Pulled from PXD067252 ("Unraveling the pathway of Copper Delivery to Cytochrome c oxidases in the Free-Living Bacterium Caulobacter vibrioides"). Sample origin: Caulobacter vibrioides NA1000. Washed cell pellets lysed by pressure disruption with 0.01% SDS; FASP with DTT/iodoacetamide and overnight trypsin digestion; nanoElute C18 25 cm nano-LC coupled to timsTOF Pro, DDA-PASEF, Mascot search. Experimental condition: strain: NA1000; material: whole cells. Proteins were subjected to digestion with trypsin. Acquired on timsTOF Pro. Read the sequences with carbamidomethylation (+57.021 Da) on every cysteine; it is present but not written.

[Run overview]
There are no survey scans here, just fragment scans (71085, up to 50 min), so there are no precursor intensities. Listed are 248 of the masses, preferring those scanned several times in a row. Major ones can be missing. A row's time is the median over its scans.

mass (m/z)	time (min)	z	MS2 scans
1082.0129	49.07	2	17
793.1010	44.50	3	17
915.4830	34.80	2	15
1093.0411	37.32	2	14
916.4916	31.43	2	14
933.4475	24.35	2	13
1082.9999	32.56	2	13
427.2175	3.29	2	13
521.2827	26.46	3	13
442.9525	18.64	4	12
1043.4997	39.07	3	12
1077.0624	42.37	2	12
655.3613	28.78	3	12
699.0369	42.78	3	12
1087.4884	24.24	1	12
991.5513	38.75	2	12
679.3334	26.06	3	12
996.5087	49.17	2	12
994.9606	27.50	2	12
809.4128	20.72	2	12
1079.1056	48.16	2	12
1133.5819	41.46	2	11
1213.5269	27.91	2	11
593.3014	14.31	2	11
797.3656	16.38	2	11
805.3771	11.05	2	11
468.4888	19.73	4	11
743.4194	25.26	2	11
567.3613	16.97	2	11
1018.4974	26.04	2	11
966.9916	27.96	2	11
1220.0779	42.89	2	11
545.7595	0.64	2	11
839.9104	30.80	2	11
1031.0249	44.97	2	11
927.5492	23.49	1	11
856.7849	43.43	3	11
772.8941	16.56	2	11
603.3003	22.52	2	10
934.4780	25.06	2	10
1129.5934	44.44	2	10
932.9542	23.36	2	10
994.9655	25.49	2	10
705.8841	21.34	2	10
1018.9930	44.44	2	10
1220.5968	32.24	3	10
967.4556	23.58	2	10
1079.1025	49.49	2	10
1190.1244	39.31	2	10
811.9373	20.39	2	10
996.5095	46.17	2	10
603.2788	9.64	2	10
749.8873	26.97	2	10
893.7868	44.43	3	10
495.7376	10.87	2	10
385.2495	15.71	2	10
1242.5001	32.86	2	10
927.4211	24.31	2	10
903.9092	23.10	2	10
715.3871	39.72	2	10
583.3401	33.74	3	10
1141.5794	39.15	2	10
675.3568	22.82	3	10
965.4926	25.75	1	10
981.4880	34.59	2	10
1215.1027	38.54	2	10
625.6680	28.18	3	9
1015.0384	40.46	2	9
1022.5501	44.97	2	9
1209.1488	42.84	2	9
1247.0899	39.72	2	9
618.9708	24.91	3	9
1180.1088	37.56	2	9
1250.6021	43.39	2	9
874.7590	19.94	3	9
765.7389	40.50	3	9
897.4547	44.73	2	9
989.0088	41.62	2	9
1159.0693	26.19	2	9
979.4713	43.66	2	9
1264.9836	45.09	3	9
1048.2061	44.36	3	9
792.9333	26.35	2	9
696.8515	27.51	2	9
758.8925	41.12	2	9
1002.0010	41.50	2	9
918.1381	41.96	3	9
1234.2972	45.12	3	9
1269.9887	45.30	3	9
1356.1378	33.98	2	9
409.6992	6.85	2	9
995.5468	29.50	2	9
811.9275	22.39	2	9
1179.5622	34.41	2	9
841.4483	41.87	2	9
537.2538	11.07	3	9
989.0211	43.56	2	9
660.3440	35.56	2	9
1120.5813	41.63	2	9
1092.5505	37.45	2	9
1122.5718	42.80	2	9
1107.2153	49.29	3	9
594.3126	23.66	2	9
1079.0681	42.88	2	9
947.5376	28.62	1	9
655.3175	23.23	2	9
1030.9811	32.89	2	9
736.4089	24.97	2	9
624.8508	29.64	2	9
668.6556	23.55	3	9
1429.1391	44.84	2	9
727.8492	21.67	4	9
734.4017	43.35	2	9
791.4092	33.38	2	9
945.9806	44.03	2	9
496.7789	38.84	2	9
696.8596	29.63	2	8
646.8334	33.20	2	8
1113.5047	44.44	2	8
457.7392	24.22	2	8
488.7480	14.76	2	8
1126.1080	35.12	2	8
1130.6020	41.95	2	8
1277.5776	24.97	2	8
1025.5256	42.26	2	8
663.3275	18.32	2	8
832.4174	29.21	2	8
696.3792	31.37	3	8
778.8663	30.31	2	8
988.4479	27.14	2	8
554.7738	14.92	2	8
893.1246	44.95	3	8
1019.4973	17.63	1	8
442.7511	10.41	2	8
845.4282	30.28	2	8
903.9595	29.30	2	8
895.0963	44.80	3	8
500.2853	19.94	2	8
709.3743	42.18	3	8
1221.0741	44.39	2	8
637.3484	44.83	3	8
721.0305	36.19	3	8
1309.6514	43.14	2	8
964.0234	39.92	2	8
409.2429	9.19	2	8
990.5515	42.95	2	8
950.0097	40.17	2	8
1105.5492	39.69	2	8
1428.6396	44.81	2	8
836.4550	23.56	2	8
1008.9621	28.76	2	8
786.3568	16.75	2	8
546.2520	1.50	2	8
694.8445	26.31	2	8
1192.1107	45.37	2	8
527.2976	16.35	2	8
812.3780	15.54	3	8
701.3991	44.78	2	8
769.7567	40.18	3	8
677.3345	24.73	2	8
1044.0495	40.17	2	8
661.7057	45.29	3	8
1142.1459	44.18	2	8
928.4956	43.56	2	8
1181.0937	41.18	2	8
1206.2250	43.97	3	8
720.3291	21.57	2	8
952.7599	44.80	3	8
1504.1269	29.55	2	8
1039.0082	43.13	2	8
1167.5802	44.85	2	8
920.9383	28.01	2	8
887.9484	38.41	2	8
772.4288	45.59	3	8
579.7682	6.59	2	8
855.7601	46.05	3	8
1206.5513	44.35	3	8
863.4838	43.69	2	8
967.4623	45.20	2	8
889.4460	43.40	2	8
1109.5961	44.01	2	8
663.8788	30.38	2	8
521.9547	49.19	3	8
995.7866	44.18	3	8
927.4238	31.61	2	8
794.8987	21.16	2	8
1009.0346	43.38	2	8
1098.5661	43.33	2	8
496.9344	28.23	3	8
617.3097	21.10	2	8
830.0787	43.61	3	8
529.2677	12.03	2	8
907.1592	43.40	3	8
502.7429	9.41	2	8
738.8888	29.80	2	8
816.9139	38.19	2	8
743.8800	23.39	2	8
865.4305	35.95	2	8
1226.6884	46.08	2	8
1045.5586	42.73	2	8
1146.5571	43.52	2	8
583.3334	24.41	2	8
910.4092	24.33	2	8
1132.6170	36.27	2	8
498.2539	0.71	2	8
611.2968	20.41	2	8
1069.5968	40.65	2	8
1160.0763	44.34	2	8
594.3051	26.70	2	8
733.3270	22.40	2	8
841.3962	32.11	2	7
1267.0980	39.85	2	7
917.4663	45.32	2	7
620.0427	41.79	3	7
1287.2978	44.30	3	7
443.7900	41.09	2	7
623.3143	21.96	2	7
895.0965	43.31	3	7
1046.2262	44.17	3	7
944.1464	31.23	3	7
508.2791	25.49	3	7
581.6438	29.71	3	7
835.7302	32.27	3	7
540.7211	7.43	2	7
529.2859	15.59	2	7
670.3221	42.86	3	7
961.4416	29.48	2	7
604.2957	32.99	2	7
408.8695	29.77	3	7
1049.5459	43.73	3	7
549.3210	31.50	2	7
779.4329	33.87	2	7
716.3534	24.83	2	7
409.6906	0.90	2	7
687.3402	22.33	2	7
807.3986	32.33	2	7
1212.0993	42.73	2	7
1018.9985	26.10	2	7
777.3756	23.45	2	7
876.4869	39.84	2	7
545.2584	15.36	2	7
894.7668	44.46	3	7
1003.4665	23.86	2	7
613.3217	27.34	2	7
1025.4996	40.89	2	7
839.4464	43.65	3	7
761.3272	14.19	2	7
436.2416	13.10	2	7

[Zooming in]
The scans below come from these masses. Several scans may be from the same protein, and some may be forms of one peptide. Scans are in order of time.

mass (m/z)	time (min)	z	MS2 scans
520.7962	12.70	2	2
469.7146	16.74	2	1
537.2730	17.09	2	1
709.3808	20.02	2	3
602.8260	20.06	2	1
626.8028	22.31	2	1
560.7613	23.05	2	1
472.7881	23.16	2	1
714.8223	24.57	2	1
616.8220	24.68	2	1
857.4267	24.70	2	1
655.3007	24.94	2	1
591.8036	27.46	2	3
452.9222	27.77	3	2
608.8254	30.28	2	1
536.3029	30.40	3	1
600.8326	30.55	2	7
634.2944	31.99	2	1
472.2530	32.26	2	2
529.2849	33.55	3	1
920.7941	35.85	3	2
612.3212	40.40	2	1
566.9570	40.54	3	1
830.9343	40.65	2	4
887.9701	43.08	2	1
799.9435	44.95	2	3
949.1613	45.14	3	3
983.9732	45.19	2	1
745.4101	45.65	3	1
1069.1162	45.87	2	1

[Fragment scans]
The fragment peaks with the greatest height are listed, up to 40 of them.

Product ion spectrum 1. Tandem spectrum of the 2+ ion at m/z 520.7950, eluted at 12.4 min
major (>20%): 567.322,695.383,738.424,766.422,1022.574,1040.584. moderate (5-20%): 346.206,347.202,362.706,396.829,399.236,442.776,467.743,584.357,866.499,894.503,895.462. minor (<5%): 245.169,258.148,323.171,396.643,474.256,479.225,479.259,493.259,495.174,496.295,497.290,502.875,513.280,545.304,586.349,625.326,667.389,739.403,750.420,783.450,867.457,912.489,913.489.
Peptide: RLEPAQAQK
Chance of being right: 0.99
Could also be: none close
From: DNA polymerase III subunit alpha (dnaE1, B8GWS6)
Ion assignments: y2-NH3 (258.15), y3 (346.21), b3 (399.24), b4-NH3 (479.26), b4 (496.30), y5 (545.30), b5 (567.32), y6-NH3 (625.33), a6 (667.39), b6 (695.38), a7 (738.42), b7 (766.42), y8-NH3 (867.46), precursor (1040.58)

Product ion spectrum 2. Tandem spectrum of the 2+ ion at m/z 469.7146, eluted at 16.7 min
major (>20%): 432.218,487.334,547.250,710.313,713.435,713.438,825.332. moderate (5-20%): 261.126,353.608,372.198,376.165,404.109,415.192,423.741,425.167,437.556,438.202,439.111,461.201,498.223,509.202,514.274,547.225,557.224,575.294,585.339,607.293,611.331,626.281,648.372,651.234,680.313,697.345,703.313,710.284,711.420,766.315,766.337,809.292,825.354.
Peptide: LDYDQER
Chance of being right: 0.99
Could also be: none close
From: TonB-dependent receptor (CCNA_00451, A0A0H3C3S0)
Ion assignments: y3-NH3 (415.19), y3 (432.22), precursor-NH3(2+) (461.20), y4 (547.25), y5 (710.31), y6 (825.33)

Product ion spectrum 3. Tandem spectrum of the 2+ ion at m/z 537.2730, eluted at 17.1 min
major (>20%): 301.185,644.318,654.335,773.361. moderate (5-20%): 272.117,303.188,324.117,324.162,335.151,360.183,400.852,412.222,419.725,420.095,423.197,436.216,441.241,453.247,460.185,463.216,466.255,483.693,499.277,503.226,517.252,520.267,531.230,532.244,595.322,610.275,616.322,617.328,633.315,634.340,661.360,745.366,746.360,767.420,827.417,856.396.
Peptide: CRDVLEPGK
Chance of being right: 0.90
Could also be: none close
From: DNA polymerase III subunit alpha (dnaE1, B8GWS6)
Ion assignments: y3 (301.19), y4-H2O (412.22), b4 (531.23), a5 (616.32), b5 (644.32), a6 (745.37), b6 (773.36)

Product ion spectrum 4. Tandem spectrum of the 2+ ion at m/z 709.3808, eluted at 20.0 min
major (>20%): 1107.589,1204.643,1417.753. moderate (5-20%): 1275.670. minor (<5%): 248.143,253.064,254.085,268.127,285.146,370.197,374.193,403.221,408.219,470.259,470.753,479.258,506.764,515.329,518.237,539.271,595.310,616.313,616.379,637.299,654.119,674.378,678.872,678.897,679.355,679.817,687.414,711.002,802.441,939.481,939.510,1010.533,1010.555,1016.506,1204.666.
Peptide: AAAPPAHDATLVQR
Chance of being right: 0.99
Could also be: none close
From: AtzE family amidohydrolase (CCNA_02696, A0A0H3CAH9)
Ion assignments: b5 (408.22), y8(2+) (470.26), b6 (479.26), y4 (515.33), int. PPAHD (518.24), b7 (616.31), y5 (616.38), y6 (687.41), y7 (802.44), y8 (939.51), y9 (1010.53), b11 (1016.51), y10 (1107.59), y11 (1204.64), y12 (1275.67), precursor (1417.75)

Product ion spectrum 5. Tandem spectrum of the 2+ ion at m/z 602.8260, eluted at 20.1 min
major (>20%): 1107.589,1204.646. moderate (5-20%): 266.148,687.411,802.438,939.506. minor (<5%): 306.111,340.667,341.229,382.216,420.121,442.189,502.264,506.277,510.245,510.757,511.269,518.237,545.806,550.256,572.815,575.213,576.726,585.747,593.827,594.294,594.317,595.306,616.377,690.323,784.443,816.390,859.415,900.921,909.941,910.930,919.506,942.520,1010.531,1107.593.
Relative to scan 4, the neutral mass is about 213.11 Da lighter. The peaks in common include scan 4's y5, y6, y7, y8, y9 and y10. Shifted by that mass: that scan's b6 to 266.15 (b3 here).
Peptide: PPAHDATLVQR
Chance of being right: 0.99
Could also be: none close
From: AtzE family amidohydrolase (CCNA_02696, A0A0H3CAH9)
Ion assignments: b3 (266.15), b5 (518.24), precursor-H2O(2+) (593.83), precursor-NH3(2+) (594.32), y5 (616.38), y6 (687.41), b7 (690.32), y7-H2O (784.44), y7 (802.44), y8 (939.51), y9 (1010.53), y10 (1107.59), precursor (1204.65)

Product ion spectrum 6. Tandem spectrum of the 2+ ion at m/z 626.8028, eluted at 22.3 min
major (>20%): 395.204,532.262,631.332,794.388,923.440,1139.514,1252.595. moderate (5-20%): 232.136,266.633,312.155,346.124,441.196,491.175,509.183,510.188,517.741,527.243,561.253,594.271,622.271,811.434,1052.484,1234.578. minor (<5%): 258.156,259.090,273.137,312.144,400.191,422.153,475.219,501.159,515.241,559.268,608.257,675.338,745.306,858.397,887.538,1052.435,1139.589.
Peptide: ISEEYVHYGR
Chance of being right: 0.99
Could also be: none close
From: TonB-dependent receptor (CCNA_00451, A0A0H3C3S0)
Ion assignments: y2 (232.14), b3-H2O (312.16), int. SEE (346.12), y3 (395.20), int. EEY (422.15), b4-H2O (441.20), y4-NH3 (515.24), y8-H2O(2+) (517.74), y4 (532.26), y9-H2O(2+) (561.25), b5 (622.27), y5 (631.33), y6 (794.39), b7 (858.40), y7 (923.44), y8 (1052.48), y9 (1139.51), precursor (1252.60)

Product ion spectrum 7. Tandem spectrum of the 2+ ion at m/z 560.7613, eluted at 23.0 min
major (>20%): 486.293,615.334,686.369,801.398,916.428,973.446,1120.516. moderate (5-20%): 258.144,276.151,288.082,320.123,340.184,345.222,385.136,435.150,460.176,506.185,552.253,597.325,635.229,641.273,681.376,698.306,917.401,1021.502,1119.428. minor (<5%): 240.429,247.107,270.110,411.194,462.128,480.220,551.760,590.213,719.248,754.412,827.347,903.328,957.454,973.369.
Peptide: FGDDAEPIEK
Chance of being right: 0.99
Could also be: none close
From: DNA polymerase III subunit alpha (dnaE1, B8GWS6)
Ion assignments: y2-H2O (258.14), y2 (276.15), int. GDD (288.08), b3 (320.12), int. EPI (340.18), b4 (435.15), y4 (486.29), b5 (506.19), precursor-H2O(2+) (551.76), y5-H2O (597.33), y5 (615.33), b6 (635.23), y6 (686.37), y7 (801.40), b8-H2O (827.35), y8 (916.43), y9 (973.45), precursor (1120.52)

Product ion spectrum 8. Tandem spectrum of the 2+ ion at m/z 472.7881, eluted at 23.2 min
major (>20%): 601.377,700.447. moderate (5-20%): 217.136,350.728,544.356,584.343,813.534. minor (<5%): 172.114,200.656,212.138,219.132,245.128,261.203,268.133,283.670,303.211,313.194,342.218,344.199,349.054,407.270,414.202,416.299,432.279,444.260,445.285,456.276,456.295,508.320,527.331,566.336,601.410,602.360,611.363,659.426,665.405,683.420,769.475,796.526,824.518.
Peptide: MLVGAGLKR
Chance of being right: 0.99
Could also be: none close
From: TetR-family transcriptional regulator (CCNA_00967, A0A0H3C628)
Ion assignments: a2 (217.14), b2 (245.13), y2 (303.21), y7-NH3(2+) (342.22), b3 (344.20), y7(2+) (350.73), y8(2+) (407.27), y3 (416.30), y4-NH3 (456.30), y5-NH3 (527.33), y5 (544.36), y6-NH3 (584.34), y6 (601.38), y7-NH3 (683.42), y7 (700.45), y8 (813.53)

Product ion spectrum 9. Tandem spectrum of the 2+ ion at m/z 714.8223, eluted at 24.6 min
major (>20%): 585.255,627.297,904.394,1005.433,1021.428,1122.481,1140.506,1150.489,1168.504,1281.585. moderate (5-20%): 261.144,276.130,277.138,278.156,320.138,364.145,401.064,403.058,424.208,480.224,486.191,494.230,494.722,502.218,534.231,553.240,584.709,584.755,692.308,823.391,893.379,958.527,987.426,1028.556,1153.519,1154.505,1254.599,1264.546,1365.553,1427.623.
Peptide: FQNNRDETYLE
Chance of being right: 0.99
Could also be: none close
From: TonB-dependent receptor (CCNA_00451, A0A0H3C3S0)
Ion assignments: y2 (261.14), b2 (276.13), y3 (424.21), b9(2+) (584.76), b7 (904.39), b8-H2O (987.43), b8 (1005.43), a9 (1140.51), b9-H2O (1150.49), y9 (1153.52), b9 (1168.50), b10-NH3 (1264.55), b10 (1281.59)

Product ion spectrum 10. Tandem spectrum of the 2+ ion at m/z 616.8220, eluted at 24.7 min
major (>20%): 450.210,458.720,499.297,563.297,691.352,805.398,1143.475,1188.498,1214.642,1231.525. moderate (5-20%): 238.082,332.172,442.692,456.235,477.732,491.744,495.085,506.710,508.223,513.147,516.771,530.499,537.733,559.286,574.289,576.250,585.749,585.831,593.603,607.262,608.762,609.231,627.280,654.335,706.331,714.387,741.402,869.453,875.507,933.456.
Peptide: LSVQNQLGAM(+15.99)R
Chance of being right: 0.99
Could also be: none close
From: TonB-dependent receptor (CCNA_00451, A0A0H3C3S0)
Ion assignments: y4 (450.21), y8-NH3(2+) (458.72), y5-CH4SO (499.30), y9(2+) (516.77), y5 (563.30), y6 (691.35), y7-CH4SO (741.40), y7 (805.40), y8-CH4SO (869.45), y8 (933.46)

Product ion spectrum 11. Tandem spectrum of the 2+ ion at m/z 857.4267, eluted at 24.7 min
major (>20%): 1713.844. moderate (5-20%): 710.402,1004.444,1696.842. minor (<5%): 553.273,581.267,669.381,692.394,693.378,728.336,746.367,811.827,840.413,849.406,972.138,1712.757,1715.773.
Peptide: QGGQGGLFGSDPGAGRPR
Chance of being right: 0.60
Could also be: none close
From: DNA polymerase III subunit alpha (dnaE1, B8GWS6), if the peptide is right
Ion assignments: b7-NH3 (581.27), y7-NH3 (693.38), y7 (710.40), b8-NH3 (728.34), b11 (1004.44), precursor (1713.84)

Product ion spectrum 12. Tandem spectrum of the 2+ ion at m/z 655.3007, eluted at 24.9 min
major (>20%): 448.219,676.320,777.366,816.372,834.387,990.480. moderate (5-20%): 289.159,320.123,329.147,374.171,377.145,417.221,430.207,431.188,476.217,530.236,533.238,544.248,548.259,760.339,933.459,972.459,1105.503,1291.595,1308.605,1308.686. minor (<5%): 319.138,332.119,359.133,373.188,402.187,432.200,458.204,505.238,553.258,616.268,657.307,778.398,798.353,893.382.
Peptide: GFDGVGTQMQNR
Chance of being right: 0.99
Could also be: none close
From: N-acetyl-glucosamine/N-acetyl-chitin oligosaccharide outer membrane transporter nagA (nagA, A0A0H3C6W8)
Ion assignments: y2 (289.16), b3 (320.12), int. DGVG (329.15), b4-H2O (359.13), b4 (377.15), y3 (417.22), a5 (448.22), b5-H2O (458.20), b5 (476.22), a6 (505.24), b6 (533.24), y10-H2O(2+) (544.25), y4 (548.26), y10(2+) (553.26), b7-H2O (616.27), y5 (676.32), y6-NH3 (760.34), y6 (777.37), y7-H2O (816.37), y7 (834.39), b9 (893.38), y8 (933.46), y9-H2O (972.46), y9 (990.48), y10 (1105.50)

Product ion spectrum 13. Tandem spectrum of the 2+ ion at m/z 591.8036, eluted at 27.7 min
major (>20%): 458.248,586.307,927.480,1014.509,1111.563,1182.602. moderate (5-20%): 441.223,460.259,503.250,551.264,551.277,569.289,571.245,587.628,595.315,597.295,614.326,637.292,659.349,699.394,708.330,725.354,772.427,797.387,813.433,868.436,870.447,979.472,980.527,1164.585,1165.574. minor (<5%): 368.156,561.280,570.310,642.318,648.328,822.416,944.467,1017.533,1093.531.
Peptide: APSGGNLQPWR
Chance of being right: 0.99
Could also be: none close
From: FMN-binding nitroreductase family enzyme (CCNA_00327, A0A0H3C5M4)
Ion assignments: y3-NH3 (441.22), y3 (458.25), y4-NH3 (569.29), y4 (586.31), b7 (597.30), y5 (699.39), b8-NH3 (708.33), b8 (725.35), y6 (813.43), b9 (822.42), y7 (870.45), y8 (927.48), y9 (1014.51), y10 (1111.56), precursor (1182.60)

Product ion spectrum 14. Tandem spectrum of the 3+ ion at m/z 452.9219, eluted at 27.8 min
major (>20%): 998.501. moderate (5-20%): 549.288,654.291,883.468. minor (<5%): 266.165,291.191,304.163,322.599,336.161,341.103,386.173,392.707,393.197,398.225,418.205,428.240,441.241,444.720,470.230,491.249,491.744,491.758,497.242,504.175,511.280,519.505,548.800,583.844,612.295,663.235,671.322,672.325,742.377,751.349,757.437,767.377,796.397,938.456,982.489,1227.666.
Peptide: RRENDLVDVIK
Chance of being right: 0.98
Could also be: none close
From: TonB-dependent receptor (CCNA_00451, A0A0H3C3S0)
Ion assignments: b5(2+) (336.16), b6(2+) (392.71), b9(2+) (549.29), b5-NH3 (654.29), b5 (671.32), b6-NH3 (767.38), b7 (883.47), b8 (998.50)

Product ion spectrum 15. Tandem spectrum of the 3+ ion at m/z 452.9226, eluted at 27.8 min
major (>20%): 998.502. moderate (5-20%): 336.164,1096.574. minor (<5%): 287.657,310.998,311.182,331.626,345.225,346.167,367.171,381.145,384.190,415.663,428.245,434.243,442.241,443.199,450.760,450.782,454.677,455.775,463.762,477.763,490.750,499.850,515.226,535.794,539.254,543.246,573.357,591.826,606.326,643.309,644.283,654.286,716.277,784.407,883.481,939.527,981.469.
Same precursor as scan 14 and at about the same time. The peaks in common include scan 14's b5(2+), b7 and b8.
Peptide: RRENDLVDVIK
Chance of being right: 0.85
Could also be: none close
From: TonB-dependent receptor (CCNA_00451, A0A0H3C3S0)
Ion assignments: b5(2+) (336.16), b6-NH3(2+) (384.19), b7(2+) (442.24), b8-H2O(2+) (490.75), y5 (573.36), y10-H2O(2+) (591.83), b6 (784.41), b7 (883.48), b8-NH3 (981.47), b8 (998.50)

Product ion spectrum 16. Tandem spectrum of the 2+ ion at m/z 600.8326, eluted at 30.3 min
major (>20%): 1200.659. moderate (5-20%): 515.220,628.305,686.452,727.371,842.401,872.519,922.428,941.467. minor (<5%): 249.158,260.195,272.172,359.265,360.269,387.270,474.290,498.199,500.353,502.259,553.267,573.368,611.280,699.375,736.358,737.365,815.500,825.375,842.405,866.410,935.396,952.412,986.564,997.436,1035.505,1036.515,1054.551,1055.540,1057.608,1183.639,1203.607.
Compared with scan 14, the neutral mass is about 156.09 Da lighter. Moved by the same mass: scan 14's b5 to 515.22 (b4 here), b7 to 727.37 (b6 here), b8 to 842.40 (b7 here).
Peptide: RENDLVDVIK
Chance of being right: 0.99
Could also be: none close
From: TonB-dependent receptor (CCNA_00451, A0A0H3C3S0)
Ion assignments: y2 (260.20), y3 (359.27), y4 (474.29), b4-NH3 (498.20), b4 (515.22), y5 (573.37), b5-NH3 (611.28), b5 (628.31), y6 (686.45), a6 (699.38), b6 (727.37), b7-NH3 (825.38), b7 (842.40), b8 (941.47), b9 (1054.55), precursor (1200.66)
Likely interfering peptide: AAANGESVILVR (2+, m/z 600.34): y3 (387.27), y4 (500.35), y7 (815.50), y8 (872.52), y9 (986.56)

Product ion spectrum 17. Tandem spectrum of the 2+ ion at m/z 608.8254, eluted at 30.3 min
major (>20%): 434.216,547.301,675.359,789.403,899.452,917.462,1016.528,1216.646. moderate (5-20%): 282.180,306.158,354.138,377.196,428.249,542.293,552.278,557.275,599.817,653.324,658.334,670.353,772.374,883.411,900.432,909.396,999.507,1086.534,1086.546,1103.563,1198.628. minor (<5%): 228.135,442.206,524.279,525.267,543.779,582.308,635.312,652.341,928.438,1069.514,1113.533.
Against scan 10, this peptide measures about 15.99 Da lighter. Moved by the same mass: that scan's y4 to 434.22, y5 to 547.30, y6 to 675.36, y7 to 789.40, y8 to 917.46.
Peptide: LSVQNQLGAMR
Chance of being right: 0.99
Could also be: none close
From: TonB-dependent receptor (CCNA_00451, A0A0H3C3S0)
Ion assignments: int. VQ (228.14), b3-H2O (282.18), y2 (306.16), y3 (377.20), b4 (428.25), y4 (434.22), b5-H2O (524.28), b5-NH3 (525.27), b5 (542.29), y5 (547.30), y10(2+) (552.28), precursor-H2O(2+) (599.82), b6-H2O (652.34), b6-NH3 (653.32), y6-NH3 (658.33), b6 (670.35), y6 (675.36), y7-NH3 (772.37), y7 (789.40), y8-NH3 (900.43), y8 (917.46), y9-NH3 (999.51), y9 (1016.53), y10-NH3 (1086.53), y10 (1103.56), precursor (1216.65)

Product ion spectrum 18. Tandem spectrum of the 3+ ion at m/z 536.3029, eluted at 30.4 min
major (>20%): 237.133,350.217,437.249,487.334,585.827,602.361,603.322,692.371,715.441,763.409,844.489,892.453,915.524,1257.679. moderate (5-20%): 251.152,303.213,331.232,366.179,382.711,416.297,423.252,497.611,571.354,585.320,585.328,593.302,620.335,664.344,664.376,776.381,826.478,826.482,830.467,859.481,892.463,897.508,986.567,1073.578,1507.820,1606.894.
Peptide: VHLSPSAAEIDALKR
Chance of being right: 0.99
Could also be: none close
From: DNA polymerase III subunit alpha (dnaE1, B8GWS6)
Ion assignments: b2 (237.13), int. HL (251.15), y2 (303.21), b3 (350.22), y3 (416.30), b4 (437.25), y4 (487.33), y11(2+) (585.83), y5 (602.36), b6-H2O (603.32), y12-H2O(2+) (620.34), a7 (664.38), b7 (692.37), y6 (715.44), b8 (763.41), y7-H2O (826.48), y7 (844.49), b9 (892.45), y8-H2O (897.51), y8 (915.52), y9 (986.57), y12 (1257.68), y14 (1507.82), precursor (1606.89)

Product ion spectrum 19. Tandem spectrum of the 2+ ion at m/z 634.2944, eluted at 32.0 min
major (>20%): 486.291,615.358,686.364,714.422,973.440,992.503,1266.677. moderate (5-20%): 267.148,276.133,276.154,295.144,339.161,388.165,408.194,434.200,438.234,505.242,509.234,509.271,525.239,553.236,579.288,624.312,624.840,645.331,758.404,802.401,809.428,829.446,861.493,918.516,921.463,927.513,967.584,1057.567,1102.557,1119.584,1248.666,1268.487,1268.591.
Relative to scan 7, this peptide measures about 147.07 Da heavier. Recurring here: scan 7's y2, y4, y6 and y9.
Peptide: FFGDDAEPIEK
Chance of being right: 0.90
Could also be: none close
From: DNA polymerase III subunit alpha (dnaE1, B8GWS6)
Ion assignments: a2 (267.15), y2 (276.15), b2 (295.14), y4 (486.29), y6 (686.36), y9 (973.44)

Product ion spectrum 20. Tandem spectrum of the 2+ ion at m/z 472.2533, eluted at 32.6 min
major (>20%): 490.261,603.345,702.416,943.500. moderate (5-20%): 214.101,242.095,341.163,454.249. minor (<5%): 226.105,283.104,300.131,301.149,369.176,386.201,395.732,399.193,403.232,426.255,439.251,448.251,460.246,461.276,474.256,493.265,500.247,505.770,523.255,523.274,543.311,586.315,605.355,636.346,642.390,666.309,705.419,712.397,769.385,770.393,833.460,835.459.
Peptide: unidentified

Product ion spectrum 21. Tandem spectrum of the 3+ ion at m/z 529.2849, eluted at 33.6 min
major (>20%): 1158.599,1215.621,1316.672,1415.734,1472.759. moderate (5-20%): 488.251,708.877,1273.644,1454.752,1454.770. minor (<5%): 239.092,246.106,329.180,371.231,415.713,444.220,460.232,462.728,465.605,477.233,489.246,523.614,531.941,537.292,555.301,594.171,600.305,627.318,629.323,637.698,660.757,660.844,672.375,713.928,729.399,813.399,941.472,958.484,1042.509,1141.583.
Peptide: LGVTGSLQWRPTDR
Chance of being right: 0.99
Could also be: none close
From: TonB-dependent receptor (CCNA_00451, A0A0H3C3S0)
Ion assignments: int. TGS (246.11), int. SLQ (329.18), b4 (371.23), y6(2+) (415.71), y4 (488.25), precursor-NH3(3+) (523.61), y5-NH3 (627.32), y6-NH3 (813.40), y7 (958.48), y9-NH3 (1141.58), y9 (1158.60), y10 (1215.62), y11 (1316.67), y12 (1415.73), y13-H2O (1454.75), y13 (1472.76)

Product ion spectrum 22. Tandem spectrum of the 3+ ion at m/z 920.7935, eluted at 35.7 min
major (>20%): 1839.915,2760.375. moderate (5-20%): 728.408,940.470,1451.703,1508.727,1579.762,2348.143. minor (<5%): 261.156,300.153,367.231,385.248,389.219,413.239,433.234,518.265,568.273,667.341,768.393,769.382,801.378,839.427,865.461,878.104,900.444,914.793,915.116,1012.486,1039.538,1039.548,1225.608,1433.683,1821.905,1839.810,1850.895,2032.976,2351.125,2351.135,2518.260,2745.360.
Peptide: none found
Part of the spectrum fits: FLAGPEGEVTATVGSYNK (2+, m/z 920.46): y2 (261.16), b4 (389.22), y5 (568.27), y6 (667.34), y7 (768.39), b8 (801.38), y8 (839.43), b9 (900.44), y9 (940.47), y10 (1039.54), y12 (1225.61), y14 (1451.70), y15 (1508.73), b16 (1579.76)

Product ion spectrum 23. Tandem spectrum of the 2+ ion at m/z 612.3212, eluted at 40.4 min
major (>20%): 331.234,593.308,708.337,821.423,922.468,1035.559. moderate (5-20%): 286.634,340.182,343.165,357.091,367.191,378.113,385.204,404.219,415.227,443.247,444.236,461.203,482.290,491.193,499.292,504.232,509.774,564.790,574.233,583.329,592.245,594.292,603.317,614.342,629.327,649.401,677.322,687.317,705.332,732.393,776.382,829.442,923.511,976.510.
Peptide: STLTLDMMLAK
Chance of being right: 0.99
Could also be: none close
From: TonB-dependent receptor (CCNA_00451, A0A0H3C3S0)
Ion assignments: y3 (331.23), int. DMM (378.11), b4-H2O (385.20), int. LTLD (443.25), int. TLDM (461.20), int. LDMM (491.19), y9-NH3(2+) (509.77), y5 (593.31), precursor-H2O(2+) (603.32), y6 (708.34), y7 (821.42), y8 (922.47), y9 (1035.56)

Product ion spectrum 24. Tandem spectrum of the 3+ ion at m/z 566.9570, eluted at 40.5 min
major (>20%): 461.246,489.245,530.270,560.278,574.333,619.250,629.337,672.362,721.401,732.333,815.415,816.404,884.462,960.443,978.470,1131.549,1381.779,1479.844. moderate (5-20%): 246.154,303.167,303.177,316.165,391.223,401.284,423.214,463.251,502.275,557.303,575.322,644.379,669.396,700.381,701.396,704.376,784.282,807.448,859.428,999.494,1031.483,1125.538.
Peptide: RFPEVADYFLQSAR
Chance of being right: 0.99
Could also be: none close
From: TetR-family transcriptional regulator (CCNA_00967, A0A0H3C628)
Ion assignments: y2 (246.15), y3-NH3 (316.17), y4 (461.25), a4 (502.28), b4 (530.27), y5-NH3 (557.30), y5 (574.33), b5 (629.34), b6 (700.38), y6-NH3 (704.38), y6 (721.40), b7 (815.42), y7 (884.46), b8-H2O (960.44), b8 (978.47), y8 (999.49), b9 (1125.54)

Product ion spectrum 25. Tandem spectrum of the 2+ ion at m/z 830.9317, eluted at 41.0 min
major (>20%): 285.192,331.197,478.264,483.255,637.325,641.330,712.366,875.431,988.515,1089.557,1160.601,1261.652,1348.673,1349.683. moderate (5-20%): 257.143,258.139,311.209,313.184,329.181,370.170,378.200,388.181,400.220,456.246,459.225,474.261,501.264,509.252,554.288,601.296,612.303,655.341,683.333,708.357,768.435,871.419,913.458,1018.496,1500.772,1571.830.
Peptide: AAGISTATLYAYFPSK
Chance of being right: 0.99
Could also be: none close
From: TetR-family transcriptional regulator (CCNA_00967, A0A0H3C628)
Ion assignments: a4 (285.19), b4 (313.18), int. AGIS (329.18), y3 (331.20), int. TLY (378.20), b5 (400.22), y4 (478.26), b6-H2O (483.26), b6 (501.26), b7-H2O (554.29), y5 (641.33), b8-H2O (655.34), y6 (712.37), b9-H2O (768.44), y7 (875.43), y8 (988.52), y9 (1089.56), y10 (1160.60), y11 (1261.65), y12 (1348.67), y12 M+1 (1349.68), y14-H2O (1500.77), y15-H2O (1571.83)

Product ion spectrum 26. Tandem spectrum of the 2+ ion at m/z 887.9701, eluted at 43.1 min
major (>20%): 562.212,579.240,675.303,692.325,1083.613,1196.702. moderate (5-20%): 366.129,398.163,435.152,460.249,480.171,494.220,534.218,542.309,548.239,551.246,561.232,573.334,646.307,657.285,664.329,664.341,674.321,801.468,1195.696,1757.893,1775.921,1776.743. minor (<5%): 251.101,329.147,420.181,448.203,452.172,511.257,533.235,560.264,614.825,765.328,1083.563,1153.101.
Peptide: SYDNVLPSVNIIVDAR
Chance of being right: 0.90
Could also be: none close
From: N-acetyl-glucosamine/N-acetyl-chitin oligosaccharide outer membrane transporter nagA (nagA, A0A0H3C6W8)
Ion assignments: b2 (251.10), int. DNV (329.15), b3 (366.13), y4 (460.25), b4 (480.17), y10(2+) (542.31), a5 (551.25), b5-H2O (561.23), b5-NH3 (562.21), y5 (573.33), b5 (579.24), a6 (664.33), b6-H2O (674.32), b6-NH3 (675.30), b6 (692.33), y10 (1083.61), y11 (1196.70)

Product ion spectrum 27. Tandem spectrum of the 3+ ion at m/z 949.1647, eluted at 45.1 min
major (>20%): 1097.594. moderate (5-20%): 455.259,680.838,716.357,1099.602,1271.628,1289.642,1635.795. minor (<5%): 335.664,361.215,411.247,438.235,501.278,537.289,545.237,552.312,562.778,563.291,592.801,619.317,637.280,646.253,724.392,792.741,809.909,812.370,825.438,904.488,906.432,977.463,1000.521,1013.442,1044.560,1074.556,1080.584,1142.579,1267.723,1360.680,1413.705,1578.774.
Peptide: VLAGNPATTFTSEAAFGLPPGVTVADVSR
Chance of being right: 0.90
Could also be: none close
From: TonB-dependent receptor (CCNA_00451, A0A0H3C3S0)
Ion assignments: y3 (361.22), b5-NH3 (438.24), b5 (455.26), b6 (552.31), b8 (724.39), b9 (825.44), y11-NH3 (1080.58), y11 (1097.59), b12-H2O (1142.58), y13 (1267.72), b13-H2O (1271.63), b13 (1289.64), b14 (1360.68), b15-H2O (1413.71), b16 (1578.77), b17 (1635.80)

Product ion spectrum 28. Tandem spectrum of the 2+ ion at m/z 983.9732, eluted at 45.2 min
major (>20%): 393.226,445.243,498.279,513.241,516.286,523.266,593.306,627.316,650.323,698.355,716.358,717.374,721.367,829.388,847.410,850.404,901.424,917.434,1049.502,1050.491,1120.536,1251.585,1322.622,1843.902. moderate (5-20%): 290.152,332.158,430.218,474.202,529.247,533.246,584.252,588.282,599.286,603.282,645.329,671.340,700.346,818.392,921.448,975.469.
Peptide: TVMLAEAMAQAEAGAEAFR
Chance of being right: 0.99
Could also be: none close
From: DNA polymerase III subunit alpha (dnaE1, B8GWS6)
Ion assignments: b3 (332.16), y3 (393.23), b4 (445.24), b5-H2O (498.28), b5 (516.29), y5 (593.31), b6-H2O (627.32), b6 (645.33), y6 (650.32), b7-H2O (698.36), b7 (716.36), y7 (721.37), y16(2+) (818.39), b8-H2O (829.39), b8 (847.41), y8 (850.40), y9 (921.45), precursor-NH3(2+) (975.47), y10 (1049.50), y11 (1120.54), y12 (1251.59), y13 (1322.62)

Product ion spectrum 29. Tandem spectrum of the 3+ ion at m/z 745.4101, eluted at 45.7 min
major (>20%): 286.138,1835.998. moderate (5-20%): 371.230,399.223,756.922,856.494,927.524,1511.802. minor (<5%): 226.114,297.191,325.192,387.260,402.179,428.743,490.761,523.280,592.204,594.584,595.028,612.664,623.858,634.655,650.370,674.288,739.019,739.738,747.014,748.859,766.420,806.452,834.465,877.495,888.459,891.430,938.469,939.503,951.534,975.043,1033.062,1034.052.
Peptide: GLDIPAGVPTSWLAPDLDKLR
Chance of being right: 0.90
Could also be: none close
From: TonB-dependent receptor (CCNA_00451, A0A0H3C3S0)
Ion assignments: b3 (286.14), a4 (371.23), b4 (399.22), y7(2+) (428.74), y18(3+) (650.37), precursor-NH3(3+) (739.74), y15(2+) (834.47), y7 (856.49), y8 (927.52), y18(2+) (975.04), y13 (1511.80), y17 (1836.00)

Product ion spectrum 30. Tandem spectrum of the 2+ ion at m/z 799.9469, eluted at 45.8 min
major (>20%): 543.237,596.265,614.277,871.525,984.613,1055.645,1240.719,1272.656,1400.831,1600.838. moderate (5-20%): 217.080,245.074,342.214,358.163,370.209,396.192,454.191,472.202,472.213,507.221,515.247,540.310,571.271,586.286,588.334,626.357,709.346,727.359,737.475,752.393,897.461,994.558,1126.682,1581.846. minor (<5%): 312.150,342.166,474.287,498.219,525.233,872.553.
Peptide: DELGGAAIAVINDLVK with an M+1 precursor
Chance of being right: 0.99
Could also be: none close
From: TetR-family transcriptional regulator (CCNA_00967, A0A0H3C628)
Ion assignments: a2 (217.08), b2 (245.07), b3 (358.16), b5-H2O (454.19), b5 (472.20), y4 (474.29), a6 (515.25), b6-H2O (525.23), b6 (543.24), a7 (586.29), y5 (588.33), b7-H2O (596.27), b7 (614.28), b8-H2O (709.35), b8 (727.36), y8 (871.53), b10 (897.46), y9 (984.61), y10 (1055.65), y11 (1126.68), y13 (1240.72)

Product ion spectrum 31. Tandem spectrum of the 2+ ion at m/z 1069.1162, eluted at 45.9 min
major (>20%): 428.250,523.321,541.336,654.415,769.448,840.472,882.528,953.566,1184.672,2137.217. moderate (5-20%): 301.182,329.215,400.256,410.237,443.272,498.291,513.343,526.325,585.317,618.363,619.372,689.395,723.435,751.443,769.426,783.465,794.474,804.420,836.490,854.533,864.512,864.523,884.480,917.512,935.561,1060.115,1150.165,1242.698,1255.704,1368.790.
Peptide: ALSGVLLDLAPVALDAGFLGPK
Chance of being right: 0.99
Could also be: none close
From: Methylmalonyl-CoA mutase beta subunit (CCNA_02458, A0A0H3C946)
Ion assignments: y3 (301.18), a5 (400.26), b5-H2O (410.24), b5 (428.25), a6 (513.34), b6-H2O (523.32), b6 (541.34), y6 (618.36), b7 (654.42), y7 (689.40), b8-H2O (751.44), b8 (769.45), y8 (804.42), a9 (854.53), b9-H2O (864.52), b9 (882.53), y9 (917.51), b10-H2O (935.56), b10 (953.57), precursor-H2O(2+) (1060.12), y12 (1184.67), y13 (1255.70), y14 (1368.79), precursor (2137.22)

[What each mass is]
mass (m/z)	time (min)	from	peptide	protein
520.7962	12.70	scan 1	RLEPAQAQK	dnaE1
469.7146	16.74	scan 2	LDYDQER	TonB-dependent receptor (A0A0H3C3S0)
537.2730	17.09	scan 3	CRDVLEPGK	dnaE1
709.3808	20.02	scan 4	AAAPPAHDATLVQR	AtzE family amidohydrolase (A0A0H3CAH9)
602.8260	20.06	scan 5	PPAHDATLVQR	AtzE family amidohydrolase (A0A0H3CAH9)
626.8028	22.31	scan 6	ISEEYVHYGR	TonB-dependent receptor (A0A0H3C3S0)
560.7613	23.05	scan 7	FGDDAEPIEK	dnaE1
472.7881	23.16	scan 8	MLVGAGLKR	TetR-family transcriptional regulator (A0A0H3C628)
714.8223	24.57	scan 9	FQNNRDETYLE	TonB-dependent receptor (A0A0H3C3S0)
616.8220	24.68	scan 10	LSVQNQLGAM(+15.99)R	TonB-dependent receptor (A0A0H3C3S0)
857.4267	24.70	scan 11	QGGQGGLFGSDPGAGRPR (uncertain)	dnaE1, if the peptide is right
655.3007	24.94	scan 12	GFDGVGTQMQNR	nagA
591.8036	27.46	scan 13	APSGGNLQPWR	FMN-binding nitroreductase family enzyme (A0A0H3C5M4)
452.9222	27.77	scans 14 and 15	RRENDLVDVIK	TonB-dependent receptor (A0A0H3C3S0)
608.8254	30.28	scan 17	LSVQNQLGAMR	TonB-dependent receptor (A0A0H3C3S0)
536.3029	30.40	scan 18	VHLSPSAAEIDALKR	dnaE1
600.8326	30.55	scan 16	RENDLVDVIK	TonB-dependent receptor (A0A0H3C3S0)
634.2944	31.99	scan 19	FFGDDAEPIEK	dnaE1
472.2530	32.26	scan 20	no label	-
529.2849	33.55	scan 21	LGVTGSLQWRPTDR	TonB-dependent receptor (A0A0H3C3S0)
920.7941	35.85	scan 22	no label	-
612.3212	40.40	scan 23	STLTLDMMLAK	TonB-dependent receptor (A0A0H3C3S0)
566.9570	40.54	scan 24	RFPEVADYFLQSAR	TetR-family transcriptional regulator (A0A0H3C628)
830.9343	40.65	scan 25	AAGISTATLYAYFPSK	TetR-family transcriptional regulator (A0A0H3C628)
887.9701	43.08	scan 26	SYDNVLPSVNIIVDAR	nagA
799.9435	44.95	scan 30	DELGGAAIAVINDLVK with an M+1 precursor	TetR-family transcriptional regulator (A0A0H3C628)
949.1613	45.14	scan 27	VLAGNPATTFTSEAAFGLPPGVTVADVSR	TonB-dependent receptor (A0A0H3C3S0)
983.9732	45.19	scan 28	TVMLAEAMAQAEAGAEAFR	dnaE1
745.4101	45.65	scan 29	GLDIPAGVPTSWLAPDLDKLR	TonB-dependent receptor (A0A0H3C3S0)
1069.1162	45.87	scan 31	ALSGVLLDLAPVALDAGFLGPK	Methylmalonyl-CoA mutase beta subunit (A0A0H3C946)

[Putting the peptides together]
- Scans 1, 3, 7, 18, 19 and 28: 6 peptides of DNA polymerase III subunit alpha (dnaE1, B8GWS6). These scans cover residues 967-985, 1028-1036, 1053-1063 and 1074-1097 of its 1143 residues. Scan 11 may belong here too.
- Scans 2, 6, 9, 10, 14, 15, 16, 17, 21, 23, 27 and 29: 10 peptides of TonB-dependent receptor (CCNA_00451, A0A0H3C3S0). These scans cover residues 64-74, 325-367, 552-580, 588-608, 626-636 and 994-1003 of its 1013 residues.
- Scans 4 and 5: 2 peptides of AtzE family amidohydrolase (CCNA_02696, A0A0H3CAH9). These scans cover residues 96-109 of its 464 residues.
- Scans 8, 24, 25 and 30: 4 peptides of TetR-family transcriptional regulator (CCNA_00967, A0A0H3C628). These scans cover residues 1-9, 41-56 and 118-147 of its 206 residues.
- Scans 12 and 26: 2 peptides of N-acetyl-glucosamine/N-acetyl-chitin oligosaccharide outer membrane transporter nagA (nagA, A0A0H3C6W8). These scans cover residues 517-528 and 628-643 of its 889 residues.